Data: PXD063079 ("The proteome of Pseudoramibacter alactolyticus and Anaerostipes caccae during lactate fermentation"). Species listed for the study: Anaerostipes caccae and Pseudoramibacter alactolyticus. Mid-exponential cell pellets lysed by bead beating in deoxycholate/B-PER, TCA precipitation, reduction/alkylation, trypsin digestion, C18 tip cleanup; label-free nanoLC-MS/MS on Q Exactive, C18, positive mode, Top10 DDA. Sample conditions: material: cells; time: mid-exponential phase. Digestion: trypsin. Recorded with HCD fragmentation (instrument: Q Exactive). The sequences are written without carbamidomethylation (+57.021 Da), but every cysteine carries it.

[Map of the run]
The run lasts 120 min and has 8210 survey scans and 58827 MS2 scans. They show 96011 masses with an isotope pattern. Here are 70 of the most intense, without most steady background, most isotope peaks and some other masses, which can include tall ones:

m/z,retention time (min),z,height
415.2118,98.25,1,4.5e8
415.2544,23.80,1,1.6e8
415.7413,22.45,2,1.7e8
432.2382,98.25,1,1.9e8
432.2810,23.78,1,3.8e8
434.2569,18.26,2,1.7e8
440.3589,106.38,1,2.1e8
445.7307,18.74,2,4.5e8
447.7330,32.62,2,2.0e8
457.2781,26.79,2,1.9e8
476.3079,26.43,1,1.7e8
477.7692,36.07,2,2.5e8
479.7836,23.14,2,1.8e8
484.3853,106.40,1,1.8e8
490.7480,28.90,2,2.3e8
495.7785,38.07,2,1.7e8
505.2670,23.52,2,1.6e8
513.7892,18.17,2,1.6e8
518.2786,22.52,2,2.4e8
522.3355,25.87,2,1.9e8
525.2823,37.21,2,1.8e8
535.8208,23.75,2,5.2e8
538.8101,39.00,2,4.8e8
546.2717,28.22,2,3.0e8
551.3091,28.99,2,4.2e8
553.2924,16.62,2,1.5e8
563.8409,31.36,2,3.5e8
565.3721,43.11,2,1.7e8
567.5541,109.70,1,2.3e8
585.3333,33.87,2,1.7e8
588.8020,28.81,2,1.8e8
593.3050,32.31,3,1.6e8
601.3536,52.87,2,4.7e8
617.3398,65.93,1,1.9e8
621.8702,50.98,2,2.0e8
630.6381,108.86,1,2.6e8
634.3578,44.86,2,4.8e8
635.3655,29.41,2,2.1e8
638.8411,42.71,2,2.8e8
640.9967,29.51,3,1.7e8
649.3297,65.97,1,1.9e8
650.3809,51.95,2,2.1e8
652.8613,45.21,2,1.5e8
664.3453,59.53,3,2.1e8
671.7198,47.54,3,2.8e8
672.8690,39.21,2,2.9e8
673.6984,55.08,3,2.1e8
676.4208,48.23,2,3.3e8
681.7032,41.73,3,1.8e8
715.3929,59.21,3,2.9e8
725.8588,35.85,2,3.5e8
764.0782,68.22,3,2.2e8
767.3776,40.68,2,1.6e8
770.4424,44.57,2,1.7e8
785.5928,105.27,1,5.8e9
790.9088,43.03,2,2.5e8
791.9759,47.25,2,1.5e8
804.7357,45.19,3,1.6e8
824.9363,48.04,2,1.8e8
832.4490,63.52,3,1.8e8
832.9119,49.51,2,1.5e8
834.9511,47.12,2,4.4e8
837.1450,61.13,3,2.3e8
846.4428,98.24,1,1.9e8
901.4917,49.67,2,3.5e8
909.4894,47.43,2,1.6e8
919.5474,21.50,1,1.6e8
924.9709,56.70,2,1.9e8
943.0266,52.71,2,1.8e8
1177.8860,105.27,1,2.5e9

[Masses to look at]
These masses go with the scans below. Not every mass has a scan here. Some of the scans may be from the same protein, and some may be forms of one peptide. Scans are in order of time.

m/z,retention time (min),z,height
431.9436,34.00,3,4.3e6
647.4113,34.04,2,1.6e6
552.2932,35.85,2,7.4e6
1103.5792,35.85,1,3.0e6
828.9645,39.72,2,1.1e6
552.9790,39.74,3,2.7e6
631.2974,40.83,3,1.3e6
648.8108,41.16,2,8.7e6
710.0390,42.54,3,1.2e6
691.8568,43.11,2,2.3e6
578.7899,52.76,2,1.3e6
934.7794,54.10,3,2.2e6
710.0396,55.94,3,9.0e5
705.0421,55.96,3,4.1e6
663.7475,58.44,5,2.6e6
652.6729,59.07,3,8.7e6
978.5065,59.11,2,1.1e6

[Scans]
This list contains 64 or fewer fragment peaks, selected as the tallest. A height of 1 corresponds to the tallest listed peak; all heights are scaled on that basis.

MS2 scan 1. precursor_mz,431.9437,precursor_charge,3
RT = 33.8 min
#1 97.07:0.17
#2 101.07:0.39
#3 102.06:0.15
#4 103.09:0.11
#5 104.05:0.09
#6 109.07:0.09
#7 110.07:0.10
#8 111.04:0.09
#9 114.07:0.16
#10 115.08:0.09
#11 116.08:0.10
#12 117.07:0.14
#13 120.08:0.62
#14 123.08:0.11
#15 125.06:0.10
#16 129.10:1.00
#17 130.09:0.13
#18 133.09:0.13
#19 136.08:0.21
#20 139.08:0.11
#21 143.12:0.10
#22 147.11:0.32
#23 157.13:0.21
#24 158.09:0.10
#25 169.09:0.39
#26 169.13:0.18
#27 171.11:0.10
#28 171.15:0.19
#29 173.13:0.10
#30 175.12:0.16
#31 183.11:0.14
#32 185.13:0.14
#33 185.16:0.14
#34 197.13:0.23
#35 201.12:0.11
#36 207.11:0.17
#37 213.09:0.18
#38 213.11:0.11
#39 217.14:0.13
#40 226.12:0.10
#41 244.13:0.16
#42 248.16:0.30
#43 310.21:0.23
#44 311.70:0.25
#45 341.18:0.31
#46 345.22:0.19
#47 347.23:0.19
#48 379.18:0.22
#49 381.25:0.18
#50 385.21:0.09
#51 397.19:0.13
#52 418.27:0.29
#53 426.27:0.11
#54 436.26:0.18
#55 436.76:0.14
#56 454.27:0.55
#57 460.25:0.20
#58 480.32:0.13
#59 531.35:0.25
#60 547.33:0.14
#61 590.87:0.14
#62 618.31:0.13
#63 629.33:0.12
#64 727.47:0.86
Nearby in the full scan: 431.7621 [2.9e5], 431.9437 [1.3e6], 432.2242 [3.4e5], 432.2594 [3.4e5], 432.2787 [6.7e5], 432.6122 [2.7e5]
Best candidate: IPDKIPVIAVTK (secure, 99%)
Protein: Glycerol-3-phosphate dehydrogenase (ANACAC_02755, B0MGN6, Anaerostipes caccae)
What each peak is: 129.10 [y1-H2O], 130.09 [y1-NH3], 147.11 [y1], 201.12 [y4-NH3^2], 248.16 [y2], 310.21 [int. IPV], 341.18 [int. PDK], 347.23 [y3], 381.25 [int. PVIA], 418.27 [y4], 426.27 [precursor-NH3^3], 436.26 [b4-H2O], 454.27 [b4], 480.32 [int. PVIAV], 531.35 [y5], 590.87 [y11^2], 727.47 [y7]

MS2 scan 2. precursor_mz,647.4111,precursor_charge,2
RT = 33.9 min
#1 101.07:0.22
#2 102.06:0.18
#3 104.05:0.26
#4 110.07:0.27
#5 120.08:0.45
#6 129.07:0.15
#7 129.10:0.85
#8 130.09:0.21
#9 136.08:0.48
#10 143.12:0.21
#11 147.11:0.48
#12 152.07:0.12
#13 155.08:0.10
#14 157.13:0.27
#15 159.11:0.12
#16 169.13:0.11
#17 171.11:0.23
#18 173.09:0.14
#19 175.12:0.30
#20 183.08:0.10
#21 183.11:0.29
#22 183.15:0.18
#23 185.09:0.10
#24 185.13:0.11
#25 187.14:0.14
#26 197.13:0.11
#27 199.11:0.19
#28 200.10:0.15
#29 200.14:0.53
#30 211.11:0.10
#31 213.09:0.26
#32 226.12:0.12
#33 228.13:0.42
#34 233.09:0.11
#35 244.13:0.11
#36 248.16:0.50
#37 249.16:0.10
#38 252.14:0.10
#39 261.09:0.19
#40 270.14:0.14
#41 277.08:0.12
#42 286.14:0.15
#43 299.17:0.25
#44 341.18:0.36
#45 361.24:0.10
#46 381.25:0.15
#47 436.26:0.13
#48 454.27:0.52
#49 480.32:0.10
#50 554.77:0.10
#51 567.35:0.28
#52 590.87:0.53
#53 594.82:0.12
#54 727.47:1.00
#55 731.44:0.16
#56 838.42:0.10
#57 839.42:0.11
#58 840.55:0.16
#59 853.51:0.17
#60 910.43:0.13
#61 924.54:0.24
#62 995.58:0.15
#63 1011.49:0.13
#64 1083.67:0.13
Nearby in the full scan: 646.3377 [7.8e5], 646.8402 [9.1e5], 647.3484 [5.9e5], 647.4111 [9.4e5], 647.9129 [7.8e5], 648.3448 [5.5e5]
The same neutral mass as scan 1, in a different charge state and at about the same time. Shared peaks include scan 1's b4, y1, y2, y7 and y11^2.
Best candidate: IPDKIPVIAVTK (secure, 99%)
Protein: Glycerol-3-phosphate dehydrogenase (ANACAC_02755, B0MGN6, Anaerostipes caccae)
What each peak is: 129.10 [y1-H2O], 130.09 [y1-NH3], 147.11 [y1], 183.15 [a2], 248.16 [y2], 341.18 [int. PDK], 381.25 [int. PVIA], 436.26 [b4-H2O], 454.27 [b4], 480.32 [int. PVIAV], 567.35 [b5], 590.87 [y11^2], 727.47 [y7], 840.55 [y8], 1083.67 [y10]

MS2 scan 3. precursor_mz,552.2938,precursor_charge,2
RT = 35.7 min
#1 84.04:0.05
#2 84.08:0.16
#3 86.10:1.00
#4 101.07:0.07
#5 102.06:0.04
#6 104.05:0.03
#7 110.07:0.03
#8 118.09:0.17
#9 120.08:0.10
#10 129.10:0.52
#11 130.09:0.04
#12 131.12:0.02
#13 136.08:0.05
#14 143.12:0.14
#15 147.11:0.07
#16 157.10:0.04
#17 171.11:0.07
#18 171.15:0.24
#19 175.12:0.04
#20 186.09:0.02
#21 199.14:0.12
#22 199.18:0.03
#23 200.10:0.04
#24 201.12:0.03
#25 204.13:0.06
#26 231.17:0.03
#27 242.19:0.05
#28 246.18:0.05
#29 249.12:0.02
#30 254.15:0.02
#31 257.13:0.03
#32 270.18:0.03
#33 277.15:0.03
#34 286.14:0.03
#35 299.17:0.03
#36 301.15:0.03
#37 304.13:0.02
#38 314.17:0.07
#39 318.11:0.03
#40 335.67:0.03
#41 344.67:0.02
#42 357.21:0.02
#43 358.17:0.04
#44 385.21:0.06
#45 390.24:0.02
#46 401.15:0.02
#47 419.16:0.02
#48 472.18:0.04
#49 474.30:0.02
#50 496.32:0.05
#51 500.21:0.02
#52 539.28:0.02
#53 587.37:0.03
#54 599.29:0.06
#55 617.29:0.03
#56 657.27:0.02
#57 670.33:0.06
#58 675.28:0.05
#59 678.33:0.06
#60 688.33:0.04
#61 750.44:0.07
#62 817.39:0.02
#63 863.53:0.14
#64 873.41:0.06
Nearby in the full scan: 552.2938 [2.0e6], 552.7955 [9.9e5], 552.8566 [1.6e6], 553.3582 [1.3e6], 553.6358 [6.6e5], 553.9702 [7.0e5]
Best candidate: VVDAMTAQGIV (secure, 99%)
Protein: Glutamate dehydrogenase (ANACAC_03049, B0MHT7, Anaerostipes caccae)
What each peak is: 84.04 [Q-NH3 immonium], 86.10 [L/I immonium], 101.07 [Q immonium], 104.05 [M immonium], 118.09 [y1], 143.12 [int. GI-CO], 171.11 [int. GI], 171.15 [a2], 186.09 [int. QG], 199.14 [b2], 200.10 [int. AQ], 231.17 [y2], 257.13 [int. AQG], 270.18 [y3-H2O], 286.14 [int. VDA], 299.17 [int. QGI], 301.15 [int. TAQ], 304.13 [int. AMT], 314.17 [b3], 318.11 [int. DAM], 357.21 [a4], 358.17 [int. TAQG], 385.21 [b4], 419.16 [int. DAMT], 599.29 [b6-H2O], 617.29 [b6], 688.33 [b7], 873.41 [b9]

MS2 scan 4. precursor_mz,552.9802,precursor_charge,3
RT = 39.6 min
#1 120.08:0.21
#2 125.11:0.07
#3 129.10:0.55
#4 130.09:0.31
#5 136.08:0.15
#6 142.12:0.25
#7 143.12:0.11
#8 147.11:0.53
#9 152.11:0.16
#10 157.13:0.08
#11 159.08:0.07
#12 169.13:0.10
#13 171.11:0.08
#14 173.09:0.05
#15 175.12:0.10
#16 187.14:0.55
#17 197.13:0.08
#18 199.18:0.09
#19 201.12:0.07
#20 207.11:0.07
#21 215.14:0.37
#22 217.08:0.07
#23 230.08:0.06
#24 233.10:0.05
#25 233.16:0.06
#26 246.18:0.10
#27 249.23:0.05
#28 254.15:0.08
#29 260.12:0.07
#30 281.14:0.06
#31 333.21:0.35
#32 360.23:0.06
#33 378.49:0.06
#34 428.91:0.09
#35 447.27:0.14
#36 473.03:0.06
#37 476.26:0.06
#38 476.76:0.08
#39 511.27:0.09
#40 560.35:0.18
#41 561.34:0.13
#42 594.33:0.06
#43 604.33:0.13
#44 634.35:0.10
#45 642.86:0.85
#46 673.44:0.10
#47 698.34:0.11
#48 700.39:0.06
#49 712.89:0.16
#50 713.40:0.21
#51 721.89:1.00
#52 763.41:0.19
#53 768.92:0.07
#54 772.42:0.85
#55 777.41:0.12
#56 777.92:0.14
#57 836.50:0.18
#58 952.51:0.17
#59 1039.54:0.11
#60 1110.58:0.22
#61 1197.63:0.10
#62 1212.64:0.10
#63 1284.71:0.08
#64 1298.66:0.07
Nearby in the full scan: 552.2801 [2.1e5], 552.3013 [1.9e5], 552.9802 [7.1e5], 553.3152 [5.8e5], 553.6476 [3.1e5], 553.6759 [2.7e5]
Best candidate: LTGTPLDREIIDSVK (secure, 99%)
Protein: Glycerol-3-phosphate dehydrogenase (ANACAC_02755, B0MGN6, Anaerostipes caccae)
What each peak is: 129.10 [y1-H2O], 130.09 [y1-NH3], 147.11 [y1], 159.08 [int. TG], 187.14 [a2], 197.13 [b2-H2O], 215.14 [b2], 246.18 [y2], 254.15 [b3-H2O], 260.12 [int. TGT], 333.21 [y3], 594.33 [y10^2], 634.35 [y11-NH3^2], 642.86 [y11^2], 712.89 [y13-H2O^2], 713.40 [y13-H2O^2 iso1], 721.89 [y13^2], 763.41 [y14-H2O^2], 772.42 [y14^2], 1284.71 [y11]

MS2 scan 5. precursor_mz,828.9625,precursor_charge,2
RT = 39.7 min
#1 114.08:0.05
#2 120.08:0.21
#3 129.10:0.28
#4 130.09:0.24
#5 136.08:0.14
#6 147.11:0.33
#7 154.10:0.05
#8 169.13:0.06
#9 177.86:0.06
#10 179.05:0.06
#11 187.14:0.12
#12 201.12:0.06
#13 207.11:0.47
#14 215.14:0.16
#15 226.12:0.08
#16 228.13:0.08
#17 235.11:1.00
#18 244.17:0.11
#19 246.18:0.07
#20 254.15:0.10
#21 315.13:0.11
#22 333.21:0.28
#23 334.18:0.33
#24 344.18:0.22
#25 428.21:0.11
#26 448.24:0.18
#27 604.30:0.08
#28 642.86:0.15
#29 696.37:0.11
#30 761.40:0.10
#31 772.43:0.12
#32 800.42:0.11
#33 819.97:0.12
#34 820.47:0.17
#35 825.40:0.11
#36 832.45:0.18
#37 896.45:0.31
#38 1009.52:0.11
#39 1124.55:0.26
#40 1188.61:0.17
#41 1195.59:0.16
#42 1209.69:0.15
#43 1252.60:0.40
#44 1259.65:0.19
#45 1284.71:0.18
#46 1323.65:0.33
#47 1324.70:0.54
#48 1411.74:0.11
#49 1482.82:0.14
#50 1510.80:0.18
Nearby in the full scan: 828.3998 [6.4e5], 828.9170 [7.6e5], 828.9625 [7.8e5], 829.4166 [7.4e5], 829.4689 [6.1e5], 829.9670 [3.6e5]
The same neutral mass as scan 4, at another charge and at about the same time. The peaks in common include that scan's b2, y1, y2, y3, y11, y11^2 and y14^2.
Best candidate: LTGTPLDREIIDSVK (secure, 99%)
Protein: Glycerol-3-phosphate dehydrogenase (ANACAC_02755, B0MGN6, Anaerostipes caccae)
What each peak is: 129.10 [y1-H2O], 130.09 [y1-NH3], 147.11 [y1], 187.14 [a2], 215.14 [b2], 244.17 [a3], 246.18 [y2], 254.15 [b3-H2O], 333.21 [y3], 448.24 [y4], 642.86 [y11^2], 772.43 [y14^2], 1209.69 [b11], 1284.71 [y11], 1324.70 [b12], 1411.74 [b13], 1482.82 [a14], 1510.80 [b14]
Likely also present: SFVAGADIAEM[Oxidation]STLTK/2 at m/z 828.91, with 235.11 [b2], 334.18 [b3], 1009.52 [y9], 1124.55 [y10], 1195.59 [y11], 1323.65 [y13]

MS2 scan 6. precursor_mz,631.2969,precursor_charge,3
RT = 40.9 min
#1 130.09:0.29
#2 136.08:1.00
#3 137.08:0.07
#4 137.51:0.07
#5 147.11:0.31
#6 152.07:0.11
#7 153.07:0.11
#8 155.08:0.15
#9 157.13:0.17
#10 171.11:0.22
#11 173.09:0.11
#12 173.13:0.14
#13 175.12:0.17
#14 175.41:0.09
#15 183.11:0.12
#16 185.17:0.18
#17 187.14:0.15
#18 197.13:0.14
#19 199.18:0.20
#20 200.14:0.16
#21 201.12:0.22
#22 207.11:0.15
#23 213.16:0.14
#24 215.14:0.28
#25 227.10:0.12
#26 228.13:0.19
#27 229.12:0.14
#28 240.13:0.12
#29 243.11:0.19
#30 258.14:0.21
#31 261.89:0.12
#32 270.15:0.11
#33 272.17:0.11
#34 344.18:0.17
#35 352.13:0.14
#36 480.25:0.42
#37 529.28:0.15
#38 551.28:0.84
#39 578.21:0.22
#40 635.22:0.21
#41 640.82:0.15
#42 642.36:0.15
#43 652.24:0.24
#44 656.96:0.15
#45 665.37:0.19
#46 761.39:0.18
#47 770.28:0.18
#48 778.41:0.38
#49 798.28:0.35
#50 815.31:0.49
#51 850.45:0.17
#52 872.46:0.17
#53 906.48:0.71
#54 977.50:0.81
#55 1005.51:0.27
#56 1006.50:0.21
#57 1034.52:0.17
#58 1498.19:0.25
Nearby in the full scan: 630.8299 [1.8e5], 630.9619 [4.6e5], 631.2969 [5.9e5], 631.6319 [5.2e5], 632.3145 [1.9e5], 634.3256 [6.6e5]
Best candidate: YGMEGNYVAGANIAGFEK picked at isotope +1 (secure, 99%)
Protein: Glutamate dehydrogenase (ANACAC_03049, B0MHT7, Anaerostipes caccae)
What each peak is: 130.09 [y1-NH3], 136.08 [Y immonium], 137.08 [Y immonium iso1], 147.11 [y1], 171.11 [int. VA], 200.14 [int. NI-CO], 228.13 [int. NI], 243.11 [int. GAN], 258.14 [y2-H2O], 352.13 [b3], 480.25 [y4], 551.28 [y5], 635.22 [b6-NH3], 652.24 [b6], 761.39 [y7-NH3], 778.41 [y7], 798.28 [b7-NH3], 815.31 [b7], 906.48 [y9], 977.50 [y10]

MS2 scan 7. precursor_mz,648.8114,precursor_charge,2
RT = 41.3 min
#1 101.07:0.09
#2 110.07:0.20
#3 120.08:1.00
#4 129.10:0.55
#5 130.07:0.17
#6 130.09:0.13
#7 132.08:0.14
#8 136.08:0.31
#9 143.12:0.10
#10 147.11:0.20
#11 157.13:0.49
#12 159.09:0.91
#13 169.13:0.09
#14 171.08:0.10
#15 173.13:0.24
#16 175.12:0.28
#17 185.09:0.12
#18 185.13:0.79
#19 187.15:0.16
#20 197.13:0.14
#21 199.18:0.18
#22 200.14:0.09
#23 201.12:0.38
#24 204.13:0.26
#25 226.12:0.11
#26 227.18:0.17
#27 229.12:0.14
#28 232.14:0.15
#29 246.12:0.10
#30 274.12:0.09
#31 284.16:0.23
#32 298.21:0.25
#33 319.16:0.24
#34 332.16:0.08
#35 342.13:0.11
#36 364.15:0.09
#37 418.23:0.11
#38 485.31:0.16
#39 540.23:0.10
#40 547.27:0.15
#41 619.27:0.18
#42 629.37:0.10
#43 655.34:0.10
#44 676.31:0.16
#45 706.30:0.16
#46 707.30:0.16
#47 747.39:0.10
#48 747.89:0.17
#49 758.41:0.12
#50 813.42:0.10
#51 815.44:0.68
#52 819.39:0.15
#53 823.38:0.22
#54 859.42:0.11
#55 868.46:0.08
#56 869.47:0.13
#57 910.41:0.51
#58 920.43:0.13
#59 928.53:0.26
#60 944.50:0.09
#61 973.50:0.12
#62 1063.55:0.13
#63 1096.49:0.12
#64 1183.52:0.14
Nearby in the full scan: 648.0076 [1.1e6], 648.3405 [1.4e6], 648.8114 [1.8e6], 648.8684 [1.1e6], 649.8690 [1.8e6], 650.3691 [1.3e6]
Best candidate: LSWSFEEVDGK (secure, 99%)
Protein: Glutamate dehydrogenase (ANACAC_03049, B0MHT7, Anaerostipes caccae)
What each peak is: 120.08 [F immonium], 129.10 [y1-H2O], 130.09 [y1-NH3], 147.11 [y1], 159.09 [W immonium], 173.13 [a2], 201.12 [b2], 204.13 [y2], 319.16 [y3], 364.15 [int. SFE], 418.23 [y4], 540.23 [y9-NH3^2], 547.27 [y5], 676.31 [y6], 823.38 [y7], 910.41 [y8], 1096.49 [y9], 1183.52 [y10]

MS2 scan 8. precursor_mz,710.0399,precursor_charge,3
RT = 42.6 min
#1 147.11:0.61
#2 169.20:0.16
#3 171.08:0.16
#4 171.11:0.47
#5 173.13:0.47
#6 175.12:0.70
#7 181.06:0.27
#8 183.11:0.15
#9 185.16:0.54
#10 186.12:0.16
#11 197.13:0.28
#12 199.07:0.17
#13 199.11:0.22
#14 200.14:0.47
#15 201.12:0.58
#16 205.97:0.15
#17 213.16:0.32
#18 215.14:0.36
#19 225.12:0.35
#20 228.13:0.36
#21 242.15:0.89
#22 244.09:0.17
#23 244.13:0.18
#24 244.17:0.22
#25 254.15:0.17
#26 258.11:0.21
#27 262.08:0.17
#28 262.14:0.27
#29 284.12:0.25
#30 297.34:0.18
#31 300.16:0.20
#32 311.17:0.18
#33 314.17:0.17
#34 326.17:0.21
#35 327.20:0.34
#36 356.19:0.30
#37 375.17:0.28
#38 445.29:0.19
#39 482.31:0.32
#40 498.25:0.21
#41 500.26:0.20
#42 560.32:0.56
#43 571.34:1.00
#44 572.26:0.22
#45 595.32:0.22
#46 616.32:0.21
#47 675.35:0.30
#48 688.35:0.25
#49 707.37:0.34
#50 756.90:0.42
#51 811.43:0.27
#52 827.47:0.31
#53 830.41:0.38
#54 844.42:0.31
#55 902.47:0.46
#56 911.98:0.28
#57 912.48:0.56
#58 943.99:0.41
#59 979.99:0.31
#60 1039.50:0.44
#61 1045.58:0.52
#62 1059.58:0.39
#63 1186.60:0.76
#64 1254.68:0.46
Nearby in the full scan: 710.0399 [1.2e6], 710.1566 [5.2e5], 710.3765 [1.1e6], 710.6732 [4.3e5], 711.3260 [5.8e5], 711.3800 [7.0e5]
Best candidate: LQNIM[Oxidation]VNIFHNLDDAAKR (secure, 99%)
Protein: Glutamate dehydrogenase (ANACAC_03049, B0MHT7, Anaerostipes caccae)
What each peak is: 175.12 [y1], 225.12 [b2-NH3], 242.15 [b2], 258.11 [int. DAA], 327.20 [int. VNI], 356.19 [b3], 375.17 [int. NIM[Oxidation]], 445.29 [y4], 560.32 [y5], 616.32 [b5], 675.35 [y6], 707.37 [y12^2], 756.90 [y13^2], 830.41 [y14^2], 902.47 [y8], 911.98 [y16-CH4SO^2], 912.48 [y16-CH4SO^2 iso1], 943.99 [y16^2], 1186.60 [y10]

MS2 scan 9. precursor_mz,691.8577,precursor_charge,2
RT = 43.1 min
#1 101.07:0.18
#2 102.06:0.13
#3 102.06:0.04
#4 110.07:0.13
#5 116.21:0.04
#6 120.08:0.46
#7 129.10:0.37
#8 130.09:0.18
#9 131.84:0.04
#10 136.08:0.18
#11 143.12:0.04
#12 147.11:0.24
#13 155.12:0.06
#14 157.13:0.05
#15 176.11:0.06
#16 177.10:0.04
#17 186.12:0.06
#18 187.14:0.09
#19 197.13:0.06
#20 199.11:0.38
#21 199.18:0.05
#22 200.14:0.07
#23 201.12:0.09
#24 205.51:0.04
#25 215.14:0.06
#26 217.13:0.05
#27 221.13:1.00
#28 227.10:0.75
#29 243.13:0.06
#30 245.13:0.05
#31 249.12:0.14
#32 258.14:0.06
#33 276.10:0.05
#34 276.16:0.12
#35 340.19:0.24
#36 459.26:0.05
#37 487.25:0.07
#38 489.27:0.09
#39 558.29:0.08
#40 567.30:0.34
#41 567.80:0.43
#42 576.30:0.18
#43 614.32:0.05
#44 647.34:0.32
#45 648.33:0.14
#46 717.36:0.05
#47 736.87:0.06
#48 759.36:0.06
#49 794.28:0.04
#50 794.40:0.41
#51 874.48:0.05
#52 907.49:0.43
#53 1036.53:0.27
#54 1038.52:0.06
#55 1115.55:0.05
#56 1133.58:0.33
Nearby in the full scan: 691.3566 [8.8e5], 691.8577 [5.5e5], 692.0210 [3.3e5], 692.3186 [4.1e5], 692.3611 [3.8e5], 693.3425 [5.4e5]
Best candidate: TFPELFASNVEK picked at isotope +1 (secure, 99%)
Protein: Glycerol-3-phosphate dehydrogenase (ANACAC_02755, B0MGN6, Anaerostipes caccae)
What each peak is: 102.06 [E immonium], 120.08 [F immonium], 129.10 [y1-H2O], 130.09 [y1-NH3], 147.11 [y1], 199.11 [int. PE-CO], 215.14 [int. EL-CO], 217.13 [int. FP-CO], 221.13 [a2], 227.10 [int. PE], 243.13 [int. EL], 245.13 [int. FP], 249.12 [b2], 258.14 [y2-H2O], 276.16 [y2], 340.19 [int. PEL], 487.25 [int. FPEL], 489.27 [y4], 558.29 [y5-H2O], 567.30 [y10^2], 567.80 [y10^2 iso1], 576.30 [y5], 647.34 [y6], 717.36 [b6-H2O], 794.40 [y7], 907.49 [y8], 1036.53 [y9], 1133.58 [y10]

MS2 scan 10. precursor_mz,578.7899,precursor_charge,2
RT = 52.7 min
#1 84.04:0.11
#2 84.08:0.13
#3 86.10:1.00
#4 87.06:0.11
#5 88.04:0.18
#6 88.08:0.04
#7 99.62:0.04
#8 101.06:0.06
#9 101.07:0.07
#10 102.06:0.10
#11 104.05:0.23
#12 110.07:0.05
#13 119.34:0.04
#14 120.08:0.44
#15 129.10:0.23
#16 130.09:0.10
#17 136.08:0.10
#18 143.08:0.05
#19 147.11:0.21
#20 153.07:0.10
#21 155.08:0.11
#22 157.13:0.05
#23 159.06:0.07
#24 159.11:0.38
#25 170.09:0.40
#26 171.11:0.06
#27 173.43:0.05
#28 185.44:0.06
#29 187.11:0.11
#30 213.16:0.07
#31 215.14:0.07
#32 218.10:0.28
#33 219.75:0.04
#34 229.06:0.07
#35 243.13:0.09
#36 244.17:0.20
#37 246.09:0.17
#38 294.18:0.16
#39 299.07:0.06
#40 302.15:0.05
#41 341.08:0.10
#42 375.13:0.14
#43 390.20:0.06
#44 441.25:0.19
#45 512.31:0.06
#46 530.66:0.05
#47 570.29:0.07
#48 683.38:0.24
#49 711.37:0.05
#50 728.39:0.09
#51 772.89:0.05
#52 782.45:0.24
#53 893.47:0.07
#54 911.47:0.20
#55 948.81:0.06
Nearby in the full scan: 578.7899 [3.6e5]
Best candidate: NMEVLEFFK (secure, 99%)
Protein: Glycerol-3-phosphate dehydrogenase (ANACAC_02755, B0MGN6, Anaerostipes caccae)
What each peak is: 84.04 [E-H2O immonium], 84.08 [K-NH3 immonium], 86.10 [L/I immonium], 87.06 [a1], 102.06 [E immonium], 104.05 [M immonium], 120.08 [F immonium], 129.10 [y1-H2O], 130.09 [y1-NH3], 147.11 [y1], 213.16 [int. VL], 215.14 [int. LE-CO], 218.10 [a2], 229.06 [b2-NH3], 243.13 [int. LE], 246.09 [b2], 294.18 [y2], 375.13 [b3], 390.20 [int. LEF], 441.25 [y3], 570.29 [y4], 683.38 [y5], 782.45 [y6]

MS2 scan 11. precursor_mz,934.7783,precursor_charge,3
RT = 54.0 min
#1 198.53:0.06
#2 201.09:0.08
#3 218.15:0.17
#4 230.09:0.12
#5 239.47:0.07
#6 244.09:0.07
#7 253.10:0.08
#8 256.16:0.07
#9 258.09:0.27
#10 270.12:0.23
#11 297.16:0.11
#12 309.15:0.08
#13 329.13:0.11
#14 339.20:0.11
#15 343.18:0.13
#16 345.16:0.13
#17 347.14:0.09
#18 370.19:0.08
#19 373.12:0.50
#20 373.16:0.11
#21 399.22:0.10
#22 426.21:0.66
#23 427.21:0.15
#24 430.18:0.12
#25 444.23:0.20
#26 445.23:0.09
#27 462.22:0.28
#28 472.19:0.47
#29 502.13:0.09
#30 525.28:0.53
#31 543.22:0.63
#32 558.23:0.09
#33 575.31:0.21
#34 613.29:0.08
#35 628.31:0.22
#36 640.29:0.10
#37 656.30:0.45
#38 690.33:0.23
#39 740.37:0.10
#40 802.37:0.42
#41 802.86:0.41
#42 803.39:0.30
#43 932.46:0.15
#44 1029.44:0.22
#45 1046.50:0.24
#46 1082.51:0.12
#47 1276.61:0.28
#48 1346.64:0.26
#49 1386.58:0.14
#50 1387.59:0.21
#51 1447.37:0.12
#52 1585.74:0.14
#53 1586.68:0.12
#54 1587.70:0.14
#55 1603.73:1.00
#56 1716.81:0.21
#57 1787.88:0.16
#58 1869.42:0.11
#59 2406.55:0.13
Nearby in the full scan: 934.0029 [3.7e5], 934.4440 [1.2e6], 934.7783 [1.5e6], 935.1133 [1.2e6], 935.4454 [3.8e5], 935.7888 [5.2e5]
Best candidate: GVWTVPCDVALPCATQNELDIEDAK picked at isotope +1 (secure, 99%)
Protein: Glutamate dehydrogenase (ANACAC_03049, B0MHT7, Anaerostipes caccae)
What each peak is: 218.15 [y2], 230.09 [int. PC-CO], 244.09 [int. NE], 258.09 [int. PC], 329.13 [int. PCA], 343.18 [b3], 426.21 [b4-H2O], 444.23 [b4], 462.22 [y4], 472.19 [int. VPCD], 525.28 [b5-H2O], 543.22 [int. PCDVA], 575.31 [y5], 690.33 [y6], 802.37 [y14^2], 932.46 [y8], 1046.50 [y9], 1346.64 [y12], 1585.74 [y14-H2O], 1586.68 [y14-NH3], 1603.73 [y14], 1716.81 [y15], 1787.88 [y16]

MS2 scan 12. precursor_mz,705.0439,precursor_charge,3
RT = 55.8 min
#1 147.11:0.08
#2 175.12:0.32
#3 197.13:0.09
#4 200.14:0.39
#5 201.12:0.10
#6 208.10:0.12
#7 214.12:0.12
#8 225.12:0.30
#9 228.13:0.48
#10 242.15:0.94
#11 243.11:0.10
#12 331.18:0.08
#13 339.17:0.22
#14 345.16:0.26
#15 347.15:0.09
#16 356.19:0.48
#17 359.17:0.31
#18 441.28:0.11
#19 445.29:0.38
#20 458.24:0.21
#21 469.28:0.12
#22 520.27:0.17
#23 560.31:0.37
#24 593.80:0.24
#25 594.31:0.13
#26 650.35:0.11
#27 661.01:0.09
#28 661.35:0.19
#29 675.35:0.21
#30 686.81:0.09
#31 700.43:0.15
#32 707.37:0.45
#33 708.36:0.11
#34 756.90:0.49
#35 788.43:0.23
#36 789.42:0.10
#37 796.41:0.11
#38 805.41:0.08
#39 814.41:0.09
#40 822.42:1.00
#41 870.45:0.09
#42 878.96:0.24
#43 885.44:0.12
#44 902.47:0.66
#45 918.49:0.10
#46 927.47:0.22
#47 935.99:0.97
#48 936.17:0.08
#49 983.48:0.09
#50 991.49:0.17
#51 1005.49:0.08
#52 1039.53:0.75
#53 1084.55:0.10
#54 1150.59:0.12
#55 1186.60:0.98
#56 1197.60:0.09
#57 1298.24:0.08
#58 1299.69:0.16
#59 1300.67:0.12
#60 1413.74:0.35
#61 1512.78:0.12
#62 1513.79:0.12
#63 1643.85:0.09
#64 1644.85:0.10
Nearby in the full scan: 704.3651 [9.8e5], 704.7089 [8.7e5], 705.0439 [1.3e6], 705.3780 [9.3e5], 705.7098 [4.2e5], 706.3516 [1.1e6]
Best candidate: LQNIMVNIFHNLDDAAKR picked at isotope +1 (secure, 99%)
Protein: Glutamate dehydrogenase (ANACAC_03049, B0MHT7, Anaerostipes caccae)
What each peak is: 175.12 [y1], 200.14 [int. AK], 214.12 [int. VN], 225.12 [b2-NH3], 228.13 [int. NI], 242.15 [b2], 243.11 [int. QN], 339.17 [b3-NH3], 345.16 [int. MVN], 356.19 [b3], 359.17 [int. NIM], 441.28 [a4], 445.29 [y4], 458.24 [int. NIMV], 469.28 [b4], 520.27 [y9^2], 560.31 [y5], 593.80 [y10^2], 650.35 [y11^2], 675.35 [y6], 707.37 [y12^2], 756.90 [y13^2], 788.43 [y7], 796.41 [b7-NH3], 822.42 [y14^2], 870.45 [y15-NH3^2], 878.96 [y15^2], 885.44 [y8-NH3], 902.47 [y8], 927.47 [y16-NH3^2], 935.99 [y16^2], 991.49 [y17-NH3^2], 1039.53 [y9], 1186.60 [y10], 1299.69 [y11], 1413.74 [y12], 1512.78 [y13], 1513.79 [y13 iso1], 1643.85 [y14], 1644.85 [y14 iso1]

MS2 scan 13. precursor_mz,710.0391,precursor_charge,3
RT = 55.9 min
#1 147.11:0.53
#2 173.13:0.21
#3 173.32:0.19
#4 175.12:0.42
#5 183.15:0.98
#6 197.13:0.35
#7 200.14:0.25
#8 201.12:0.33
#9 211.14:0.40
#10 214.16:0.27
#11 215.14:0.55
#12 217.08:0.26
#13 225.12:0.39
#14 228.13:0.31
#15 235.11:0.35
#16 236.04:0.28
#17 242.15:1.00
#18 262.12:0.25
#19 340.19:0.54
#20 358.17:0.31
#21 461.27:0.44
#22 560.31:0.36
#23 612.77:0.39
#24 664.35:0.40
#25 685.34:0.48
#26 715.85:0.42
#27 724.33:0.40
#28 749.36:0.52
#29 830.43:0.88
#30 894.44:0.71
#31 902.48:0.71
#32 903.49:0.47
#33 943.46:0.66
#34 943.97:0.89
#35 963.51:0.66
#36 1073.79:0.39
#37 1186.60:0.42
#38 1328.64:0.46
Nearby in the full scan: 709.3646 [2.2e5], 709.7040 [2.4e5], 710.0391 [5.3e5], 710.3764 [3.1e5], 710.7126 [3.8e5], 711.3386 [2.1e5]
The same precursor as scan 8, but 13 min later. The peaks in common include that scan's b2, y1, y5, y8, y10, y14^2 and y16^2.
Best candidate: LQNIM[Oxidation]VNIFHNLDDAAKR (probable, 90%)
Protein: Glutamate dehydrogenase (ANACAC_03049, B0MHT7, Anaerostipes caccae)
What each peak is: 175.12 [y1], 214.16 [a2], 225.12 [b2-NH3], 242.15 [b2], 560.31 [y5], 830.43 [y14^2], 902.48 [y8], 943.97 [y16^2], 1186.60 [y10]

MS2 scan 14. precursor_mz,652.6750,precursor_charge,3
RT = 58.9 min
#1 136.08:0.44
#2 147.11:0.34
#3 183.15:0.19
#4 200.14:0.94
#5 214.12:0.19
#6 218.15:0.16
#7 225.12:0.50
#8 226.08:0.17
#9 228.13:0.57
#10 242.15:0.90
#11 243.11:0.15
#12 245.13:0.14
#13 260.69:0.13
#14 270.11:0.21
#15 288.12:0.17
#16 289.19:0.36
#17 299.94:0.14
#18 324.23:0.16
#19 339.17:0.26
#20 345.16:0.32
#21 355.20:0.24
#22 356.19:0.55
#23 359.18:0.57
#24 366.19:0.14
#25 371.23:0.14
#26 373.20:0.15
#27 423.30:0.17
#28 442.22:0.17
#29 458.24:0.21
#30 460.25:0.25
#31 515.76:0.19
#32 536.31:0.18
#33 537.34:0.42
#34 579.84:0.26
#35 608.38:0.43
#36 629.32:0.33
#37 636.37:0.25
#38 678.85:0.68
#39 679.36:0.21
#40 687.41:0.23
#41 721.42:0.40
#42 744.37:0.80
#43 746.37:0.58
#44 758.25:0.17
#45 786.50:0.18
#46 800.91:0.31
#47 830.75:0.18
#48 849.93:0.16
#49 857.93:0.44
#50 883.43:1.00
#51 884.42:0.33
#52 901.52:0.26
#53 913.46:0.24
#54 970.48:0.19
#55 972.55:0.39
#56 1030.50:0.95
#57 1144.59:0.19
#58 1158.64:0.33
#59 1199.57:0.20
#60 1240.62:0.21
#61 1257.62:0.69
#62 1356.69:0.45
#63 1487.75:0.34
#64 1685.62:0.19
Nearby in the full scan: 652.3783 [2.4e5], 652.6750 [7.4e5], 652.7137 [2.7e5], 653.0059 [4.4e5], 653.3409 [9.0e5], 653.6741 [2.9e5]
Compared with scan 13, the neutral mass is about 172.09 Da lighter. Shared peaks include scan 13's b2. Shifted by that mass, divided by the ion's charge: scan 13's y14^2 to 744.37 (y13^2 here), y16^2 to 857.93 (y15^2 here).
Best candidate: LQNIMVNIFHNLDDAAK (secure, 99%)
Protein: Glutamate dehydrogenase (ANACAC_03049, B0MHT7, Anaerostipes caccae)
What each peak is: 147.11 [y1], 200.14 [y2-H2O], 214.12 [int. VN], 218.15 [y2], 225.12 [b2-NH3], 228.13 [int. NI], 242.15 [b2], 243.11 [int. QN], 245.13 [int. IM], 289.19 [y3], 339.17 [b3-NH3], 356.19 [b3], 359.18 [int. NIM], 442.22 [y8^2], 458.24 [int. NIMV], 515.76 [y9^2], 629.32 [y11^2], 678.85 [y12^2], 744.37 [y13^2], 746.37 [y7], 800.91 [y14^2], 857.93 [y15^2], 883.43 [y8], 913.46 [y16-NH3^2], 1030.50 [y9], 1240.62 [y11-NH3], 1257.62 [y11], 1356.69 [y12], 1487.75 [y13]

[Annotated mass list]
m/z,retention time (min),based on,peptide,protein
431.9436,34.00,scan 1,IPDKIPVIAVTK,Glycerol-3-phosphate dehydrogenase (B0MGN6)
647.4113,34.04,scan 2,IPDKIPVIAVTK,Glycerol-3-phosphate dehydrogenase (B0MGN6)
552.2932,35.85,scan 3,VVDAMTAQGIV,Glutamate dehydrogenase (B0MHT7)
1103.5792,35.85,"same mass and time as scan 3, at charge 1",VVDAMTAQGIV,Glutamate dehydrogenase (B0MHT7)
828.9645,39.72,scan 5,LTGTPLDREIIDSVK,Glycerol-3-phosphate dehydrogenase (B0MGN6)
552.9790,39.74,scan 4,LTGTPLDREIIDSVK,Glycerol-3-phosphate dehydrogenase (B0MGN6)
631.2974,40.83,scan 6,YGMEGNYVAGANIAGFEK picked at isotope +1,Glutamate dehydrogenase (B0MHT7)
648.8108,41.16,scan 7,LSWSFEEVDGK,Glutamate dehydrogenase (B0MHT7)
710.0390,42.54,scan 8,LQNIM[Oxidation]VNIFHNLDDAAKR,Glutamate dehydrogenase (B0MHT7)
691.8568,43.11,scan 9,TFPELFASNVEK picked at isotope +1,Glycerol-3-phosphate dehydrogenase (B0MGN6)
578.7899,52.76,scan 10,NMEVLEFFK,Glycerol-3-phosphate dehydrogenase (B0MGN6)
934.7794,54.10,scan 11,GVWTVPCDVALPCATQNELDIEDAK picked at isotope +1,Glutamate dehydrogenase (B0MHT7)
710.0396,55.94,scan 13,LQNIM[Oxidation]VNIFHNLDDAAKR,Glutamate dehydrogenase (B0MHT7)
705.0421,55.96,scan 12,LQNIMVNIFHNLDDAAKR picked at isotope +1,Glutamate dehydrogenase (B0MHT7)
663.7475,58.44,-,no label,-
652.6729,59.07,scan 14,LQNIMVNIFHNLDDAAK,Glutamate dehydrogenase (B0MHT7)
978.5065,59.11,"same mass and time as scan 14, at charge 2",LQNIMVNIFHNLDDAAK,Glutamate dehydrogenase (B0MHT7)

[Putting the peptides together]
- Scans 1, 2, 4, 5, 9 and 10: 4 peptides of Glycerol-3-phosphate dehydrogenase (ANACAC_02755, B0MGN6, Anaerostipes caccae). These scans cover residues 37-51, 105-116, 128-139 and 171-179 of its 350 residues.
- Scans 3, 6, 7, 8, 11, 12, 13 and 14: 6 peptides of Glutamate dehydrogenase (ANACAC_03049, B0MHT7, Anaerostipes caccae). These scans cover residues 326-350 and 408-465 of its 465 residues.